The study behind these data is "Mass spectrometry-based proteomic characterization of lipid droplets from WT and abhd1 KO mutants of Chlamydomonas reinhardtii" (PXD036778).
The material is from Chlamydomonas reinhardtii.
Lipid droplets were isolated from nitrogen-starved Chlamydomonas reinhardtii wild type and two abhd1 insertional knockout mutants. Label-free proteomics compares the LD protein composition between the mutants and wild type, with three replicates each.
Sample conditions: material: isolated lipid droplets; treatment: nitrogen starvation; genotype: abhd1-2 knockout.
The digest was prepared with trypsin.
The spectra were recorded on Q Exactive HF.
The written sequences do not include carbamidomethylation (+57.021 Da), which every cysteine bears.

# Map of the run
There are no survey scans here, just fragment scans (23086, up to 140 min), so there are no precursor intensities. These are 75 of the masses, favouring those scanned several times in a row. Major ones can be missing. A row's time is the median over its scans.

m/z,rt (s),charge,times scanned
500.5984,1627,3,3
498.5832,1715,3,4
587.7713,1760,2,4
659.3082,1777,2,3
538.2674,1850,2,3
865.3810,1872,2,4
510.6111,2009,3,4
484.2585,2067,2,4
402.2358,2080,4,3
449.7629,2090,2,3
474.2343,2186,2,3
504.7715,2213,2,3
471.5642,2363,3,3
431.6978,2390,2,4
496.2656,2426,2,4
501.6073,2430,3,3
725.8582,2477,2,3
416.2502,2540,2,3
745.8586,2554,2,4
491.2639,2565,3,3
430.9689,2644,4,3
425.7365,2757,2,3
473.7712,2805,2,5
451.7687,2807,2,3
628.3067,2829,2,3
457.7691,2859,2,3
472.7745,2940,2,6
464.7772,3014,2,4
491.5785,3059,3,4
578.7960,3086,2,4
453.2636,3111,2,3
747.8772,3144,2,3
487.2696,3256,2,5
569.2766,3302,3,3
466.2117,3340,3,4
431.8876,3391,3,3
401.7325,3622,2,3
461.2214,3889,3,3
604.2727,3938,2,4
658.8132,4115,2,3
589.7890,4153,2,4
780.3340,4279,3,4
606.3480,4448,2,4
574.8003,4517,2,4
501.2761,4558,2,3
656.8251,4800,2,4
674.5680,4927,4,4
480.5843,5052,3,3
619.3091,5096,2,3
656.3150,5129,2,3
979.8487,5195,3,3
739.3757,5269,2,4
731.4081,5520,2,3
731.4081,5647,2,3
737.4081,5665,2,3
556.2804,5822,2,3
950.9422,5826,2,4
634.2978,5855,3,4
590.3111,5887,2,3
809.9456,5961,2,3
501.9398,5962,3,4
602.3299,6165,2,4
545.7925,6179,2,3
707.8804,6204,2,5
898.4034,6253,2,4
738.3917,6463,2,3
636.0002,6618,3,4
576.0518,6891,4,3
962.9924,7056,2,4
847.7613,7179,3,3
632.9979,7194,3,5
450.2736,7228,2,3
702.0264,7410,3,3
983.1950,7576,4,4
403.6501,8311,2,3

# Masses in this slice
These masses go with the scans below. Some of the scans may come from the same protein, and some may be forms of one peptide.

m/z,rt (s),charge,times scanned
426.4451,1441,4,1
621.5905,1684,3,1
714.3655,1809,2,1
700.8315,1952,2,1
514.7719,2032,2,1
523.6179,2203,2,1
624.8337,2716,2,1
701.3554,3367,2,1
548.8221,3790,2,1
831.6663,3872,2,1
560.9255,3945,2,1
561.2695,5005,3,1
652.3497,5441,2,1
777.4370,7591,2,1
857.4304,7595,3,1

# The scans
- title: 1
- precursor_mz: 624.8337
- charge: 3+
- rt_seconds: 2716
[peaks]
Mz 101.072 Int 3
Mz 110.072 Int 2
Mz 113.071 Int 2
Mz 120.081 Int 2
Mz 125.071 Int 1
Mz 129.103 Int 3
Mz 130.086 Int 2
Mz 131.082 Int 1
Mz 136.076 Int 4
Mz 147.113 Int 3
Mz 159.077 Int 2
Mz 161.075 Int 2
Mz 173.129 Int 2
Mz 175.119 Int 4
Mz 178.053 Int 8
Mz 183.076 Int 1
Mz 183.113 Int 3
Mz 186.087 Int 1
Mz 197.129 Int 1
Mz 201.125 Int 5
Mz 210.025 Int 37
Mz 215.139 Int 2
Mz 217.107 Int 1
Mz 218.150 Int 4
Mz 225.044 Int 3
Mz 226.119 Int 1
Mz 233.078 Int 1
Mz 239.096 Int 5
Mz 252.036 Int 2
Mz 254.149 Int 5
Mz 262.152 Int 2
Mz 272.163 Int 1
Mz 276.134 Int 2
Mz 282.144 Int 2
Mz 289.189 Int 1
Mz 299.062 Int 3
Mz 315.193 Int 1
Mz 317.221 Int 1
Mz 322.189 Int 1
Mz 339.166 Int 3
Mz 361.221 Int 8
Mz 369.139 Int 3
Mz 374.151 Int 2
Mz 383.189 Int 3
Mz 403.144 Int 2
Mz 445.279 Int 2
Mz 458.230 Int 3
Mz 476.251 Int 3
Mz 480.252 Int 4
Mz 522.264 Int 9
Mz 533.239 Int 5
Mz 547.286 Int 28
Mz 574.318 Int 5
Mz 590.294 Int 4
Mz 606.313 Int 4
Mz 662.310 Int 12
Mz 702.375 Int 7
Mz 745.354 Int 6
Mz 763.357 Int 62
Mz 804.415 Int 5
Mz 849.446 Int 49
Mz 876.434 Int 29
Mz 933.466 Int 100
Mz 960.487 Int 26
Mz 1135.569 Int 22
Peak labels: nothing assigned
Possible sequences: unidentified
Several fragments fit a peptide of similar m/z: LSAQFQEQVAK, charge 2, m/z 624.83; its peaks: y1 at 147.113 | b2 at 201.125 | y2 at 218.150 | b3 at 272.163 | y3 at 317.221 | y4 at 445.279 | b5 at 547.286 | y5 at 574.318 | y6 at 702.375 | y7 at 849.446 | y10 at 1135.569

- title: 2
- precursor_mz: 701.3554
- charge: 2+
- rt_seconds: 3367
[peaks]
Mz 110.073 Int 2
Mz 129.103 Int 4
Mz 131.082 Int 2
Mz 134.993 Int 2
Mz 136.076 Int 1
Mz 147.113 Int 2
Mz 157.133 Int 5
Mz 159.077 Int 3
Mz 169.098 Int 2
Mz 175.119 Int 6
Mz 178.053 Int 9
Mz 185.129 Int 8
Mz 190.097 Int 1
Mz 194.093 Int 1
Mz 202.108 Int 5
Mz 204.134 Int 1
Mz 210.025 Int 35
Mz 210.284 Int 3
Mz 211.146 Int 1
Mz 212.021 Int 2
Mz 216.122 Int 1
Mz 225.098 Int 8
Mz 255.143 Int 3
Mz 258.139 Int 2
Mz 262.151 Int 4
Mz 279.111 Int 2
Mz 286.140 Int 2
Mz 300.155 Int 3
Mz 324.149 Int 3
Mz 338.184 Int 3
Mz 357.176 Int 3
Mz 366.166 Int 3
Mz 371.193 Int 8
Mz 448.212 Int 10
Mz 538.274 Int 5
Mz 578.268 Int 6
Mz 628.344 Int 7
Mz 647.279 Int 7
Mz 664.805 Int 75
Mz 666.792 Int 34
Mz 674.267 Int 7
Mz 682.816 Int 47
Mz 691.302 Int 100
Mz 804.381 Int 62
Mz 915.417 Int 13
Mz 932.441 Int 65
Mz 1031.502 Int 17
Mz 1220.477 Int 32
Peak labels: a2 at 157.133 | y1 at 175.119 | b2 at 185.129 | y2 at 262.151 | int. ADV at 286.140 | int. LAD at 300.155 | int. LGAD at 357.176 | b4 at 371.193 | y4 at 448.212 | y7-NH3 at 674.267 | y7 at 691.302 | y8 at 804.381 | y9-NH3 at 915.417 | y9 at 932.441 | y10 at 1031.502
Possible sequences: {"ALADVQLGADGESR": "98%"}
From: sphinganine-1-phosphate aldolase (CHLRE_03g155051v5, A0A2K3DVY2)

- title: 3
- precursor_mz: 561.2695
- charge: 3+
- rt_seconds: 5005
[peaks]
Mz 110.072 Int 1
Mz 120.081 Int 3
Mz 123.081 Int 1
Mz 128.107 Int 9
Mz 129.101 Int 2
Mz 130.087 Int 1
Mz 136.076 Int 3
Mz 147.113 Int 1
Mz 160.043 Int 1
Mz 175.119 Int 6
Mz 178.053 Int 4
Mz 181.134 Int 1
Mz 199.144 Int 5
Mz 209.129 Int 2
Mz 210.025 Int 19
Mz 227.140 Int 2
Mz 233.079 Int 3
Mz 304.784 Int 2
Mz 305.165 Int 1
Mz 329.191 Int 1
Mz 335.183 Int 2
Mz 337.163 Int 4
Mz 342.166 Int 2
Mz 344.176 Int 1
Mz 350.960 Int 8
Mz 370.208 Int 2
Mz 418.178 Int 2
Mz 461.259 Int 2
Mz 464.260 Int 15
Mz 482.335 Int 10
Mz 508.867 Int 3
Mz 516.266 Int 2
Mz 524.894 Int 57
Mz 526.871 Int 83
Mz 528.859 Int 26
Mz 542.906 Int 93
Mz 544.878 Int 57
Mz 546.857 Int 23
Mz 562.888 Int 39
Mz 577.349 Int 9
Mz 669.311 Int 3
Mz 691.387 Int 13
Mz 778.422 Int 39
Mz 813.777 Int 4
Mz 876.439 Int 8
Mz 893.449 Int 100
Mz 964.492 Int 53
Peak labels: nothing assigned
Possible sequences: not identified

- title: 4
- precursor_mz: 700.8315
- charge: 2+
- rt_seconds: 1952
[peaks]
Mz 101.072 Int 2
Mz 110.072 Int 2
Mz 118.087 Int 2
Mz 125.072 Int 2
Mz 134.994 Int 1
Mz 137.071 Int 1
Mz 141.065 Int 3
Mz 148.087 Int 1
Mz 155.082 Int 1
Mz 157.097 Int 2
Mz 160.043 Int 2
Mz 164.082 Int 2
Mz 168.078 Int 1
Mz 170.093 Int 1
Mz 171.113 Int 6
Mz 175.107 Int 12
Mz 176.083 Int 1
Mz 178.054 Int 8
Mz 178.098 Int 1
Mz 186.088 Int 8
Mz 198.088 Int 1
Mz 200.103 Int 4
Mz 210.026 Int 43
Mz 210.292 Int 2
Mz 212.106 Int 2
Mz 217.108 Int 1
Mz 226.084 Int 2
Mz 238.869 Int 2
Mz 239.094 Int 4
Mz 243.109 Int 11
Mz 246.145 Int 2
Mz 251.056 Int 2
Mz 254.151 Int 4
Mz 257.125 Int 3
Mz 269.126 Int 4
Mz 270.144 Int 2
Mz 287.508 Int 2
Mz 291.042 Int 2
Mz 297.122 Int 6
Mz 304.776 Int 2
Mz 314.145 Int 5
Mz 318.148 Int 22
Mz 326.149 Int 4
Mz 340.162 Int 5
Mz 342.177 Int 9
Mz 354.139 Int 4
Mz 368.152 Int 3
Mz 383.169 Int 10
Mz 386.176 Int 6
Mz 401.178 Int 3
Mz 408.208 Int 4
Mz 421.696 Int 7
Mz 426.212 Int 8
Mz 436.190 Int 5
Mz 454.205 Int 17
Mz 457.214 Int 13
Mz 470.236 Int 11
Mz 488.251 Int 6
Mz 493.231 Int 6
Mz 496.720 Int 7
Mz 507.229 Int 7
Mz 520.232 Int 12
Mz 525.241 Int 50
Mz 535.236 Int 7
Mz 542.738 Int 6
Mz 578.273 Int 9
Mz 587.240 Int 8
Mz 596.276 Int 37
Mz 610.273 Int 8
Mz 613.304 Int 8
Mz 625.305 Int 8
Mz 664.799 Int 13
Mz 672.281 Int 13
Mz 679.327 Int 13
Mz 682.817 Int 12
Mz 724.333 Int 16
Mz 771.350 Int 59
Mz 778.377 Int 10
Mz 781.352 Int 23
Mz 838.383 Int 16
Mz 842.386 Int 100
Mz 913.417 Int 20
Peak labels: Q immonium at 101.072 | y1 at 118.087 | y2-H2O at 157.097 | b2 at 171.113 | y2 at 175.107 | int. GGA at 186.088 | int. GAA at 200.103 | int. PGG at 212.106 | int. QGG at 243.109 | y3 at 246.145 | b3-CH4SO at 254.151 | int. AQG at 257.125 | int. PGGG at 269.126 | int. AQGG at 314.145 | b3 at 318.148 | int. PGGGG at 326.149 | int. AAAQ at 342.177 | int. PGGGGG at 383.169 | b5-H2O at 454.205 | y6 at 488.251 | y8-NH3 at 613.304 | b10 at 771.350 | b11 at 842.386 | b12 at 913.417
Possible sequences: {"VAM[Oxidation]PGGGGGAAAQGGAGV": "90%"}
From: VASt domain-containing protein (CHLRE_16g655600v5, A0A2K3CT59)

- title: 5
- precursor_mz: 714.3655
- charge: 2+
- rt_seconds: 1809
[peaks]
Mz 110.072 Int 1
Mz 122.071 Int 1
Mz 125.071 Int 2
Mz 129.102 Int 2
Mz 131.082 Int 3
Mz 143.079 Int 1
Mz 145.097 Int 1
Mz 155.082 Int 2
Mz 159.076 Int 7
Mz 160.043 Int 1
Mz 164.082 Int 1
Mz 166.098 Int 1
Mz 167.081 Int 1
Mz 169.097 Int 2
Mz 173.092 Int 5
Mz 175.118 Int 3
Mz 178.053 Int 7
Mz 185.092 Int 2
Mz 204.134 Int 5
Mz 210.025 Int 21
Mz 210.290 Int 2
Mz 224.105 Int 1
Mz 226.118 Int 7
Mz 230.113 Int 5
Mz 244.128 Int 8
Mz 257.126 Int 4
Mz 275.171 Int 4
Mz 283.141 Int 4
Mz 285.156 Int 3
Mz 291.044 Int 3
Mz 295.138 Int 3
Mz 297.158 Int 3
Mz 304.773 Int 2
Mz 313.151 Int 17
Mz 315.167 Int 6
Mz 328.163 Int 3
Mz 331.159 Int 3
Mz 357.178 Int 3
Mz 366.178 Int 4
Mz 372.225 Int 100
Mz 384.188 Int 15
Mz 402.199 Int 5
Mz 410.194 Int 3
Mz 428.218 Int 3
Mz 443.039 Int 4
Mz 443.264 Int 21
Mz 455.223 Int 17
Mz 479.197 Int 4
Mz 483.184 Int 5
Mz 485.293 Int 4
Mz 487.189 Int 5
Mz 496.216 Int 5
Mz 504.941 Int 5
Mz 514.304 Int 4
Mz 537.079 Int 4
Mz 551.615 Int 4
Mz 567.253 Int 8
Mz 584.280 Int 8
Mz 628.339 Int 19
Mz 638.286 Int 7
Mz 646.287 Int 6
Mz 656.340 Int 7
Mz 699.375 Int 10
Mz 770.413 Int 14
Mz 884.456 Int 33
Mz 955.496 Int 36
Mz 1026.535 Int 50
Peak labels: y1-H2O at 129.102 | a2 at 131.082 | int. AT-CO at 145.097 | int. AT-H2O at 155.082 | b2 at 159.076 | int. AP at 169.097 | int. AT at 173.092 | y2 at 204.134 | int. PAG at 226.118 | b3 at 230.113 | int. AAT at 244.128 | int. AAN at 257.126 | y3 at 275.171 | int. APAG at 297.158 | b4-H2O at 313.151 | int. AATA at 315.167 | int. AAAN at 328.163 | b4 at 331.159 | y4 at 372.225 | b5-H2O at 384.188 | b5 at 402.199 | y5 at 443.264 | b6-H2O at 455.223 | y6 at 514.304 | y7 at 628.339 | y8 at 699.375 | y9 at 770.413 | y10 at 884.456 | y11 at 955.496 | y12 at 1026.535
Possible sequences: {"SAATAAANAANAAPAGK": "99%"}
From: Early zygote protein (Class VIII, Q9M5D4)

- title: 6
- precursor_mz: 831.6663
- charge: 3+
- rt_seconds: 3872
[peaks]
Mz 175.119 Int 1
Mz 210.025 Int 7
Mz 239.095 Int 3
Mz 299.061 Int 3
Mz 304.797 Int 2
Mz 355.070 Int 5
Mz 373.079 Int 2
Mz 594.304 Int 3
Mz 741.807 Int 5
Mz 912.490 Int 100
Peak labels: nothing assigned
Possible sequences: unidentified

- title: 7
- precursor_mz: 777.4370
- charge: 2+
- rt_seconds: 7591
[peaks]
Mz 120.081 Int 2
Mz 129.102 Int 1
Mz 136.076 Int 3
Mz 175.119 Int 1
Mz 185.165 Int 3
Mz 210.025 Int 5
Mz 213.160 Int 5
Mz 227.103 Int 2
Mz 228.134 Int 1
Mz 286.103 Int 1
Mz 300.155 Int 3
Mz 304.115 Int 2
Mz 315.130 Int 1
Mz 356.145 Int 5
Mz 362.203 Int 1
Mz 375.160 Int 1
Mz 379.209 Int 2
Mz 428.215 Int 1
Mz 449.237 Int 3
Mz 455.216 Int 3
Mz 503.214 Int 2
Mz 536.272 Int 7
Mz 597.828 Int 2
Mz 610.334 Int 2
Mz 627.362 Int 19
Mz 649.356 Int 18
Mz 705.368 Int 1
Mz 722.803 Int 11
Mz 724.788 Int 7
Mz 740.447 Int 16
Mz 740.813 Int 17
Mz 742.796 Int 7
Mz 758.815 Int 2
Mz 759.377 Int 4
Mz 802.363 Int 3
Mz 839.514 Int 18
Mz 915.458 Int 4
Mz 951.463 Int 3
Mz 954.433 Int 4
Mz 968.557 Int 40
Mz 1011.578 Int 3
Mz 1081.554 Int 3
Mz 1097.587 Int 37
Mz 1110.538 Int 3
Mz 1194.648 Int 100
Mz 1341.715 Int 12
Peak labels: F immonium at 120.081 | a2 at 185.165 | b2 at 213.160 | int. PE at 227.103 | y3-NH3 at 300.155 | int. PEE at 356.145 | int. PEEV at 455.216 | int. FPEE at 503.214 | y11++ at 597.828 | y6-NH3 at 610.334 | y6 at 627.362 | y7 at 740.447 | y8 at 839.514 | y9 at 968.557 | y10 at 1097.587 | y11 at 1194.648 | y12 at 1341.715
Possible sequences: {"LVFPEEVLPRGNAL": "99%"}
From: Photosystem II D2 protein (psbD, P06007)

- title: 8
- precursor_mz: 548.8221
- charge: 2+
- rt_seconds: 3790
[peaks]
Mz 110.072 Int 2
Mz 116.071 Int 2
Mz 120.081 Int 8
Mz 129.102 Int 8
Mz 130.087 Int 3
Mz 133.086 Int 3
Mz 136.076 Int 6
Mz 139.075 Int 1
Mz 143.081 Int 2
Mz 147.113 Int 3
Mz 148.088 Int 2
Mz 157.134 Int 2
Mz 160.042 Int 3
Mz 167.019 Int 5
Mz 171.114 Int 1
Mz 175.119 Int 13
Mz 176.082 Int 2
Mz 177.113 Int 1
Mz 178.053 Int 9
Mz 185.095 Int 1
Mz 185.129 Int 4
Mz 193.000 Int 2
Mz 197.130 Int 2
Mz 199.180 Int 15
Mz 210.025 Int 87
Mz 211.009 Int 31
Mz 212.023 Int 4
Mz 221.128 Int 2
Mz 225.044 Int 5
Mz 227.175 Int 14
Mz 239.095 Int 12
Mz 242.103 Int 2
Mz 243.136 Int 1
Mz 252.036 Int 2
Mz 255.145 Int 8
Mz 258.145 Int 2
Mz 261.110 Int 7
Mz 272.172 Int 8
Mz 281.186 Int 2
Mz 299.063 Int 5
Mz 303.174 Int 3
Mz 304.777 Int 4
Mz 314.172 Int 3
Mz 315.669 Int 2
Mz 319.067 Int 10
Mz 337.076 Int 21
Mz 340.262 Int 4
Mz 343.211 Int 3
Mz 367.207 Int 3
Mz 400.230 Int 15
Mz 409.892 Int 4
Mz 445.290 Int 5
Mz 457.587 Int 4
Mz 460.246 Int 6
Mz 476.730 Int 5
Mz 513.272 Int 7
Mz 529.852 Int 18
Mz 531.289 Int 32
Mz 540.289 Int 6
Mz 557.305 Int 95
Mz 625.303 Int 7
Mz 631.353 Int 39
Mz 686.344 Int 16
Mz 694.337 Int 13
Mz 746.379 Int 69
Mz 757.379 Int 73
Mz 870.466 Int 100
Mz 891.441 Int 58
Peak labels: y1 at 175.119 | a2 at 199.180 | b2 at 227.175 | y2-NH3 at 255.145 | y2 at 272.172 | int. LAE at 314.172 | b3 at 340.262 | y4 at 460.246 | y5 at 557.305 | y6 at 686.344 | y7 at 757.379 | y8 at 870.466
Possible sequences: {"LLLAEPSTPR": "99%"}
From: Uncharacterized protein (CHLRE_06g283800v5, A0A2K3DPU1)

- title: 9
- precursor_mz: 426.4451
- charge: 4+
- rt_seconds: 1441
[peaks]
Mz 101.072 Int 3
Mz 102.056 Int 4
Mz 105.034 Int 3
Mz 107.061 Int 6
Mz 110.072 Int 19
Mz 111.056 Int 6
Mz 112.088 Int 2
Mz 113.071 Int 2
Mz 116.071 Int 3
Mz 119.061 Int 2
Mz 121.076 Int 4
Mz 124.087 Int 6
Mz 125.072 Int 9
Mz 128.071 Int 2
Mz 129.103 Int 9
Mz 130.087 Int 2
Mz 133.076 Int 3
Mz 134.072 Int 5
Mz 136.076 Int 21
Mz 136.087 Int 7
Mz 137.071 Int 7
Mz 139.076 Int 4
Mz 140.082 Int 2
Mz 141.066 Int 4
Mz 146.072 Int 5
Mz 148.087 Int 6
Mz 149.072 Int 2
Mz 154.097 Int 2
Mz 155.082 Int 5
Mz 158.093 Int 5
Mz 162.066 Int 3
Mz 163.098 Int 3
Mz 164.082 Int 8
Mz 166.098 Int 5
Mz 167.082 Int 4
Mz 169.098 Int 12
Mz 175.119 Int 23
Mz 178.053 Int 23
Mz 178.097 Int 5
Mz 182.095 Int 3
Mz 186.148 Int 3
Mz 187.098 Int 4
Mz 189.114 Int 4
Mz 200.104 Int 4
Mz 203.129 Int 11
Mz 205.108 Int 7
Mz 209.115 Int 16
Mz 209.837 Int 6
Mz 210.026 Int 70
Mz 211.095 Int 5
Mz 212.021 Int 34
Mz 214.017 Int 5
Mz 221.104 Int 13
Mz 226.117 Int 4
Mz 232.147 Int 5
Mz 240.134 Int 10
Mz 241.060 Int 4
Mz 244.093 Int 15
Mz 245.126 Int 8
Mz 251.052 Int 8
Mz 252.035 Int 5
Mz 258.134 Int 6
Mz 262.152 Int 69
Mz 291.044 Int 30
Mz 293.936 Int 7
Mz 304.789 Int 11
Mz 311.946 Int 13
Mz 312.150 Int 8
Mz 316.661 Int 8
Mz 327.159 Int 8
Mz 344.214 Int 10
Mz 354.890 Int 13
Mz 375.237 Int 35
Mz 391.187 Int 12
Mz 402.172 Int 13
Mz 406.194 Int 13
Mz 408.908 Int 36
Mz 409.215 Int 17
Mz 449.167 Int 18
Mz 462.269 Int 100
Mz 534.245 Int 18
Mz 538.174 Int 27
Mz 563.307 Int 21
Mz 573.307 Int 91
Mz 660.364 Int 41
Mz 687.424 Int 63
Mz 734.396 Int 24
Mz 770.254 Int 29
Peak labels: a1 at 101.072 | E immonium at 102.056 | H immonium at 110.072 | R-NH3 immonium at 112.088 | Y immonium at 136.076 | y1-NH3 at 158.093 | y1 at 175.119 | y2-NH3 at 245.126 | y2 at 262.152 | y3 at 375.237 | y4 at 462.269 | b4-NH3 at 538.174 | y6 at 660.364
Possible sequences: {"QHCEYSHTPTSLSR": "90%"}
From: Mitochondrial cardiolipin hydrolase (CHLREDRAFT_190403, A8IW99)

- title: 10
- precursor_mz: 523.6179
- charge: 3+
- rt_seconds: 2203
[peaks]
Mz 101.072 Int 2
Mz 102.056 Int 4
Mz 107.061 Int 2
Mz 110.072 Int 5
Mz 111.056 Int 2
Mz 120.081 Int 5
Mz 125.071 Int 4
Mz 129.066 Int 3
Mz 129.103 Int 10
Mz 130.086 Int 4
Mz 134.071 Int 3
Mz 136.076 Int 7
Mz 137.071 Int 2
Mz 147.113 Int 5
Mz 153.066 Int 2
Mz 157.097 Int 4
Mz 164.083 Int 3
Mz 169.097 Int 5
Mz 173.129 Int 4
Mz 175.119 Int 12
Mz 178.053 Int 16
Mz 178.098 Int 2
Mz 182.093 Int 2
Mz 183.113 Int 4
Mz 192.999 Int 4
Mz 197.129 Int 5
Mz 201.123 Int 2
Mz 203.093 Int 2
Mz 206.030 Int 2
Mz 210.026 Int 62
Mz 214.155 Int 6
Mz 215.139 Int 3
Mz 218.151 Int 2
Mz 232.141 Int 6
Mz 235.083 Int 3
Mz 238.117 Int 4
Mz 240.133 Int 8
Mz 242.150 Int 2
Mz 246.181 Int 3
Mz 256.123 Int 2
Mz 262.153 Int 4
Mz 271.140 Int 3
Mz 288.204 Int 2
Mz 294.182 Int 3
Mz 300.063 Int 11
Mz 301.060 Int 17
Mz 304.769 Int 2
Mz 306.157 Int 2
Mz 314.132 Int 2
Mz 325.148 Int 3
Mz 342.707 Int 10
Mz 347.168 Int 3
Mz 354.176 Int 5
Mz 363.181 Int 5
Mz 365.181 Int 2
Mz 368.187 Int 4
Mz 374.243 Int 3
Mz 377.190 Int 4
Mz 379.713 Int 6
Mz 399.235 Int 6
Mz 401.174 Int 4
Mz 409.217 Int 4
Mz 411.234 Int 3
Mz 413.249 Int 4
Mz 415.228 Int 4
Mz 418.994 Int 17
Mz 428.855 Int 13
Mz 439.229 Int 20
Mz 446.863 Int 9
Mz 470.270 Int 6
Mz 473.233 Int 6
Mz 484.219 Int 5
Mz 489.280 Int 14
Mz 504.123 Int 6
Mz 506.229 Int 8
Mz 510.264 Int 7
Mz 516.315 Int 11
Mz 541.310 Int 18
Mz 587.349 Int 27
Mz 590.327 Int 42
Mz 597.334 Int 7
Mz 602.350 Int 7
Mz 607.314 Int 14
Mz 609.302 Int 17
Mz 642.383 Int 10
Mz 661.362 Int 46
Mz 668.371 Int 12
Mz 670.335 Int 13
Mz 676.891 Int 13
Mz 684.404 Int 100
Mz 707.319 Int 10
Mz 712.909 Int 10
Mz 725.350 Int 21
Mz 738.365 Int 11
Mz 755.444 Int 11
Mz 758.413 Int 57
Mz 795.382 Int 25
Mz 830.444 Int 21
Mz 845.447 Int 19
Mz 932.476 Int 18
Peak labels: a1 at 101.072 | y1-H2O at 129.103 | y1-NH3 at 130.086 | y1 at 147.113 | a2 at 214.155 | int. AAP at 240.133 | b2 at 242.150 | y2 at 246.181 | int. AAAG at 271.140 | y7++ at 294.182 | y8++ at 342.707 | y4 at 374.243 | int. PAAAGA at 439.229 | b6-H2O at 510.264 | y6 at 516.315 | y7 at 587.349 | y8 at 684.404 | b8-H2O at 725.350 | y9 at 755.444
Possible sequences: {"QLASAGQSAAPAAAGAVK": "90%"}
From: Mitochondrial cardiolipin hydrolase (CHLREDRAFT_190403, A8IW99)
Probable co-eluting peptide: LSSPATLNSR, charge 2, m/z 523.28; its peaks: y1 at 175.119 | b2 at 201.123 | y2 at 262.153 | y4 at 489.280 | y5 at 590.327 | y6 at 661.362 | y7 at 758.413 | y8 at 845.447 | y9 at 932.476

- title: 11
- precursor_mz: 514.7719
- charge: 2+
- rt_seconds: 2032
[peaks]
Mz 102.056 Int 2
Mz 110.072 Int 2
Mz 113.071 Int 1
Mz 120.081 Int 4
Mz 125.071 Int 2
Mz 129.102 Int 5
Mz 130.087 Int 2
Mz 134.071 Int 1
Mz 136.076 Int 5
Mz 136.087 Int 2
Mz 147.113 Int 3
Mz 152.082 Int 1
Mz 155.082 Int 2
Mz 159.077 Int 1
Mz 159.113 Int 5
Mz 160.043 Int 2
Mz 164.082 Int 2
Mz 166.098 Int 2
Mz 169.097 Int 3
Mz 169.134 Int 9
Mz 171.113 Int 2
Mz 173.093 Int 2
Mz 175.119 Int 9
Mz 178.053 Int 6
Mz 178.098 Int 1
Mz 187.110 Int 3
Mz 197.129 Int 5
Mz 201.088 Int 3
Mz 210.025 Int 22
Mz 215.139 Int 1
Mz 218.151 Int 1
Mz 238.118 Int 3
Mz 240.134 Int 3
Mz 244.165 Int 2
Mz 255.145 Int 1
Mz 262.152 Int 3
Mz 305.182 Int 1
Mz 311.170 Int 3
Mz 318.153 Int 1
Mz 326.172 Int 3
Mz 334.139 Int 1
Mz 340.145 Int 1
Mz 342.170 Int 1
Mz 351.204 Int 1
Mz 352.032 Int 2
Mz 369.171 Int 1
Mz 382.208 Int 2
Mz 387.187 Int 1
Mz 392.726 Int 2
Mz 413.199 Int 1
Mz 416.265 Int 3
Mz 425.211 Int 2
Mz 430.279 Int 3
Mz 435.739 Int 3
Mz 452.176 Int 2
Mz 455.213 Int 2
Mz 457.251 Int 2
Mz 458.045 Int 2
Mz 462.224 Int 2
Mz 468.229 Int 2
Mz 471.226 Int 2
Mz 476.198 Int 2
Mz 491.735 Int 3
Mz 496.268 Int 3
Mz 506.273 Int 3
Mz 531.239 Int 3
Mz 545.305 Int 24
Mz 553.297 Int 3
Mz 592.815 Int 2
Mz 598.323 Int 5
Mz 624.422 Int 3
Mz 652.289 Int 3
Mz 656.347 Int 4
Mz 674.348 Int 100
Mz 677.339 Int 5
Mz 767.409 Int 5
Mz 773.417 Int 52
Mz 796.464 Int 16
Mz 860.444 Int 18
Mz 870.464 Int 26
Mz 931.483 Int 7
Peak labels: E immonium at 102.056 | b2 at 159.077 | int. PV-CO at 169.134 | int. VA at 171.113 | y1 at 175.119 | int. PV at 197.129 | b3-H2O at 238.118 | int. PVE at 326.172 | y4 at 416.265 | y8++ at 435.739 | int. PVEE at 455.213 | y5 at 545.305 | y6 at 674.348 | y7 at 773.417 | y8 at 870.464
Possible sequences: {"GTPVEEVAAR": "99%"}
From: sphinganine-1-phosphate aldolase (CHLRE_03g155051v5, A0A2K3DVY2)

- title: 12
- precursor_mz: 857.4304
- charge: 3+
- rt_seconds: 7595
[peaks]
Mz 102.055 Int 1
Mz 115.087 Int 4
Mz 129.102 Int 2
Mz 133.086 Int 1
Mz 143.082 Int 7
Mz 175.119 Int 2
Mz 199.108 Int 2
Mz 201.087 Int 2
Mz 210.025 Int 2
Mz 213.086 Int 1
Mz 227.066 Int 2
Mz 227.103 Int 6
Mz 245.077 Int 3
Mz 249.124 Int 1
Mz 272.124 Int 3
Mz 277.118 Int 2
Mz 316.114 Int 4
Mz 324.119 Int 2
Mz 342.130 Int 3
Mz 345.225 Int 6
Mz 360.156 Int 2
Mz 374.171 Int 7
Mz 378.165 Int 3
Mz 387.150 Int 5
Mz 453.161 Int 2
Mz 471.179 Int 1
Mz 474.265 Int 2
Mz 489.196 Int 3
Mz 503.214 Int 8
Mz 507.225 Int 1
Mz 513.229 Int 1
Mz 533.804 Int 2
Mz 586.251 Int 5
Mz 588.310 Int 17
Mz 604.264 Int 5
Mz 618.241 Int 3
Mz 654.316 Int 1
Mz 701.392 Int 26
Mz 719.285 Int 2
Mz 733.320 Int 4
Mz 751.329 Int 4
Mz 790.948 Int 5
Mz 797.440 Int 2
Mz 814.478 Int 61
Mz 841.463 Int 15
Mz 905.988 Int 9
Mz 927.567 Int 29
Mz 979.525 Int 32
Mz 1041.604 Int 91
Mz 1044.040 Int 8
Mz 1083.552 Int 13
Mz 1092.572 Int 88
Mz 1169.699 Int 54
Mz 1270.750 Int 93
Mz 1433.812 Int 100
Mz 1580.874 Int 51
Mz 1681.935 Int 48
Peak labels: E immonium at 102.055 | a2 at 115.087 | b2 at 143.082 | y1 at 175.119 | int. PE-CO at 199.108 | int. AE at 201.087 | int. DP at 213.086 | int. ED-H2O at 227.066 | int. PE at 227.103 | int. ED at 245.077 | int. TF at 249.124 | b3 at 272.124 | int. EF at 277.118 | int. AED at 316.114 | int. EDP-H2O at 324.119 | int. EDP at 342.130 | y3 at 345.225 | int. FET-H2O at 360.156 | int. PEF at 374.171 | int. FET at 378.165 | b4 at 387.150 | y4 at 474.265 | int. DPEF at 489.196 | int. PEFE at 503.214 | y5 at 588.310 | int. PEFET at 604.264 | y6 at 701.392 | int. PEFETF at 751.329 | y13++ at 790.948 | y7 at 814.478 | y14++ at 841.463 | y15++ at 905.988 | y8 at 927.567 | y16++ at 979.525 | y9 at 1041.604 | y17++ at 1044.040 | y18++ at 1092.572 | y10 at 1169.699 | y11 at 1270.750 | y12 at 1433.812 | y13 at 1580.874 | y14 at 1681.935
Possible sequences: {"AAEDPEFETFYTKNILLNEGIR": "99%"}
From: Photosystem II D2 protein (psbD, P06007)

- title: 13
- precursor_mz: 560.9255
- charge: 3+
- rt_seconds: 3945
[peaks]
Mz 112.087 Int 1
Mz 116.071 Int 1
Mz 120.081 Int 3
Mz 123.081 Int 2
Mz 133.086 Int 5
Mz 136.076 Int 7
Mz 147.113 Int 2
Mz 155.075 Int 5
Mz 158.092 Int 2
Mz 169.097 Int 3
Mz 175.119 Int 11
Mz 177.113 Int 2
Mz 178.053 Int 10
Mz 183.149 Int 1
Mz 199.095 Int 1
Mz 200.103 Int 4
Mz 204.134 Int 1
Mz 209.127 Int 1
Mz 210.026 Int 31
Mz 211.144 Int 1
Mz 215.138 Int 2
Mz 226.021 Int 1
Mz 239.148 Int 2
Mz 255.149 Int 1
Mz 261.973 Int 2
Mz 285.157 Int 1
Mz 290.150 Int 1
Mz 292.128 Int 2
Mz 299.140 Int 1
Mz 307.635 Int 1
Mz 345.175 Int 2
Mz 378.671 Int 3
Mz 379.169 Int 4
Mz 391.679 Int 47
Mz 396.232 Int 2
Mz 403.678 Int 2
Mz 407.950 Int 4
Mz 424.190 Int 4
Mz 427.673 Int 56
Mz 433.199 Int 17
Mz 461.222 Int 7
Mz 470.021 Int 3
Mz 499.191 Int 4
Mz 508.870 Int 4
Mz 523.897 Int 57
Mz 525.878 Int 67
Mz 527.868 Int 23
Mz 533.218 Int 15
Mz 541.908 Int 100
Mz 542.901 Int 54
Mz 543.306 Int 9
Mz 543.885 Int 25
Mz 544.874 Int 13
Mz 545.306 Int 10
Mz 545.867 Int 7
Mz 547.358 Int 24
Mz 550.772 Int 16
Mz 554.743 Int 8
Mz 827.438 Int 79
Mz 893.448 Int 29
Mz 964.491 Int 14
Peak labels: nothing assigned
Possible sequences: not identified

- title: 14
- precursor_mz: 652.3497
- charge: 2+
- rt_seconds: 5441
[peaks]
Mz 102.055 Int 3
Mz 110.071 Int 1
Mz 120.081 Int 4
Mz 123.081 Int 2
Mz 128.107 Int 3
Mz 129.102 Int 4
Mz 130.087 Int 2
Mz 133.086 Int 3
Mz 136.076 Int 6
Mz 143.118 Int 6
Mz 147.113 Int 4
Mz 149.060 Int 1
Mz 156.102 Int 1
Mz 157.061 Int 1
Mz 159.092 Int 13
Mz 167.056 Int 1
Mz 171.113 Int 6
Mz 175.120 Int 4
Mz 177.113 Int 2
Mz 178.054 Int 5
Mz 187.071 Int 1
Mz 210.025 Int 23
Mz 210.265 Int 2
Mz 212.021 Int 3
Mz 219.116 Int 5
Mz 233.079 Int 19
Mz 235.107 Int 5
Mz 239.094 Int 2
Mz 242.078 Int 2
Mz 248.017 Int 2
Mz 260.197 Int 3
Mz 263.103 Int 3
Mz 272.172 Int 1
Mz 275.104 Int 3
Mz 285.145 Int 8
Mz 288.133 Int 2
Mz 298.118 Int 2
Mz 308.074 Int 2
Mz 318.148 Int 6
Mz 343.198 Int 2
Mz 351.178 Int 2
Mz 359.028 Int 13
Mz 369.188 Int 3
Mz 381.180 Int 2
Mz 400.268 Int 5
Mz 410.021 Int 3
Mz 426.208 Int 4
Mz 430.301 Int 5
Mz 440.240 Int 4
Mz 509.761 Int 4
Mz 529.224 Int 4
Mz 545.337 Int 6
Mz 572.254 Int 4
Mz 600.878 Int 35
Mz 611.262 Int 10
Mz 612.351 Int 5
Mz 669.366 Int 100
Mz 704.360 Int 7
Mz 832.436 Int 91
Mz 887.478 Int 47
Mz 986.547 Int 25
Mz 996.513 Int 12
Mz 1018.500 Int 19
Peak labels: y1-H2O at 129.102 | y1-NH3 at 130.087 | a2 at 143.118 | y1 at 147.113 | b2 at 171.113 | y2 at 260.197 | b3 at 318.148 | y4 at 430.301 | y5 at 545.337 | y8 at 887.478 | y9 at 986.547
Possible sequences: {"AVM[Oxidation]VDNIDAVLK": "99%"}
From: Uncharacterized protein (CHLRE_04g224800v5, A8IT49)

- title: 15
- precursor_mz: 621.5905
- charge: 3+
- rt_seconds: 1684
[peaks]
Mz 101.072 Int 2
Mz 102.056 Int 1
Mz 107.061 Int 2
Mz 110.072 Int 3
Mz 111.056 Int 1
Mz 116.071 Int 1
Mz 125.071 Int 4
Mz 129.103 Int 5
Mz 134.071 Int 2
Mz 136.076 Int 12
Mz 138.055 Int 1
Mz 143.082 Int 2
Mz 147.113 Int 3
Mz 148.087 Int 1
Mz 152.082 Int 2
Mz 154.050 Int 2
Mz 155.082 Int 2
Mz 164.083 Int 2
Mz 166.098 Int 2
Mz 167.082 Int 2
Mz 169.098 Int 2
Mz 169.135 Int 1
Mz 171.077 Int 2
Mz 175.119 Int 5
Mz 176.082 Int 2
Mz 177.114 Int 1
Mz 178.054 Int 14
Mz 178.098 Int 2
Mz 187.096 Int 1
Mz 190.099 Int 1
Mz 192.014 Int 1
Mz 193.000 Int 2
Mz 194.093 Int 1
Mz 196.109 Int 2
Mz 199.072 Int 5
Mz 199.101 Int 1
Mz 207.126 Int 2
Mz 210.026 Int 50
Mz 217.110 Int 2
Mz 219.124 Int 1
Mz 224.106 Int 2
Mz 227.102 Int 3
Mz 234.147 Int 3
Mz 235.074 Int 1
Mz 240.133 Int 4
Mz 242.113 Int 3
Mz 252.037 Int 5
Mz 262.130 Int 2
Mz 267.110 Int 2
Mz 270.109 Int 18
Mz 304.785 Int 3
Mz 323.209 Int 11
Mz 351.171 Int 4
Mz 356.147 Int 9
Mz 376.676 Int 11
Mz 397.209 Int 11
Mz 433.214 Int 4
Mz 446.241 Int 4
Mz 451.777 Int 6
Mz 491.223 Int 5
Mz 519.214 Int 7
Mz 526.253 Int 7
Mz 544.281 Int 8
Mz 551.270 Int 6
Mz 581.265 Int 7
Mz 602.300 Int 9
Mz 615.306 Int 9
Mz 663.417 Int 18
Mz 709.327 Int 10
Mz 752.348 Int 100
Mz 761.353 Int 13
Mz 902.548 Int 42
Peak labels: Q immonium at 101.072 | E immonium at 102.056 | H immonium at 110.072 | y1-H2O at 129.103 | Y immonium at 136.076 | y1 at 147.113 | b2-CH4SO at 171.077 | y2 at 234.147 | b2 at 235.074 | int. PEE at 356.147 | y6++ at 376.676 | y3 at 397.209 | y4 at 526.253 | y6 at 752.348
Possible sequences: {"SM[Oxidation]M[Oxidation]EHATQYPEEYSK": "90%"}
From: a variant or close relative of Uncharacterized protein (CHLRE_04g224800v5, A8IT49)

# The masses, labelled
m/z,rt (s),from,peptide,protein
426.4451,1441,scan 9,QHCEYSHTPTSLSR,CHLREDRAFT_190403
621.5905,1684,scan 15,SM[Oxidation]M[Oxidation]EHATQYPEEYSK,a variant or close relative of Uncharacterized protein (A8IT49)
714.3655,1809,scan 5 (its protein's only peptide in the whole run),SAATAAANAANAAPAGK,Class VIII (rests on one peptide)
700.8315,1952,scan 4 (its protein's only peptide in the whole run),VAM[Oxidation]PGGGGGAAAQGGAGV,VASt domain-containing protein (A0A2K3CT59) (rests on one peptide)
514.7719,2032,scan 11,GTPVEEVAAR,sphinganine-1-phosphate aldolase (A0A2K3DVY2)
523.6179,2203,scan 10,QLASAGQSAAPAAAGAVK,CHLREDRAFT_190403
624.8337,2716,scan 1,no label,-
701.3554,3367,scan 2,ALADVQLGADGESR,sphinganine-1-phosphate aldolase (A0A2K3DVY2)
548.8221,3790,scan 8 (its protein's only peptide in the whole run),LLLAEPSTPR,Uncharacterized protein (A0A2K3DPU1) (rests on one peptide)
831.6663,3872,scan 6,no label,-
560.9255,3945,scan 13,no label,-
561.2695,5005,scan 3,no label,-
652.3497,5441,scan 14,AVM[Oxidation]VDNIDAVLK,Uncharacterized protein (A8IT49)
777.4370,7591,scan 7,LVFPEEVLPRGNAL,psbD
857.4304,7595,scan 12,AAEDPEFETFYTKNILLNEGIR,psbD

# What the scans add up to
- Scans 2 and 11: 2 peptides of sphinganine-1-phosphate aldolase (CHLRE_03g155051v5, A0A2K3DVY2). These scans cover residues 166-175 and 180-193 of its 616 residues.
- Scans 7 and 12: 2 peptides of Photosystem II D2 protein (psbD, P06007). These scans cover residues 305-326 and 339-352 of its 352 residues.
- Scans 9 and 10: 2 peptides of Mitochondrial cardiolipin hydrolase (CHLREDRAFT_190403, A8IW99). These scans cover residues 37-54 and 82-95 of its 223 residues.
- Scans 14 and 15: 2 peptides of Uncharacterized protein (CHLRE_04g224800v5, A8IT49) or of its close relatives.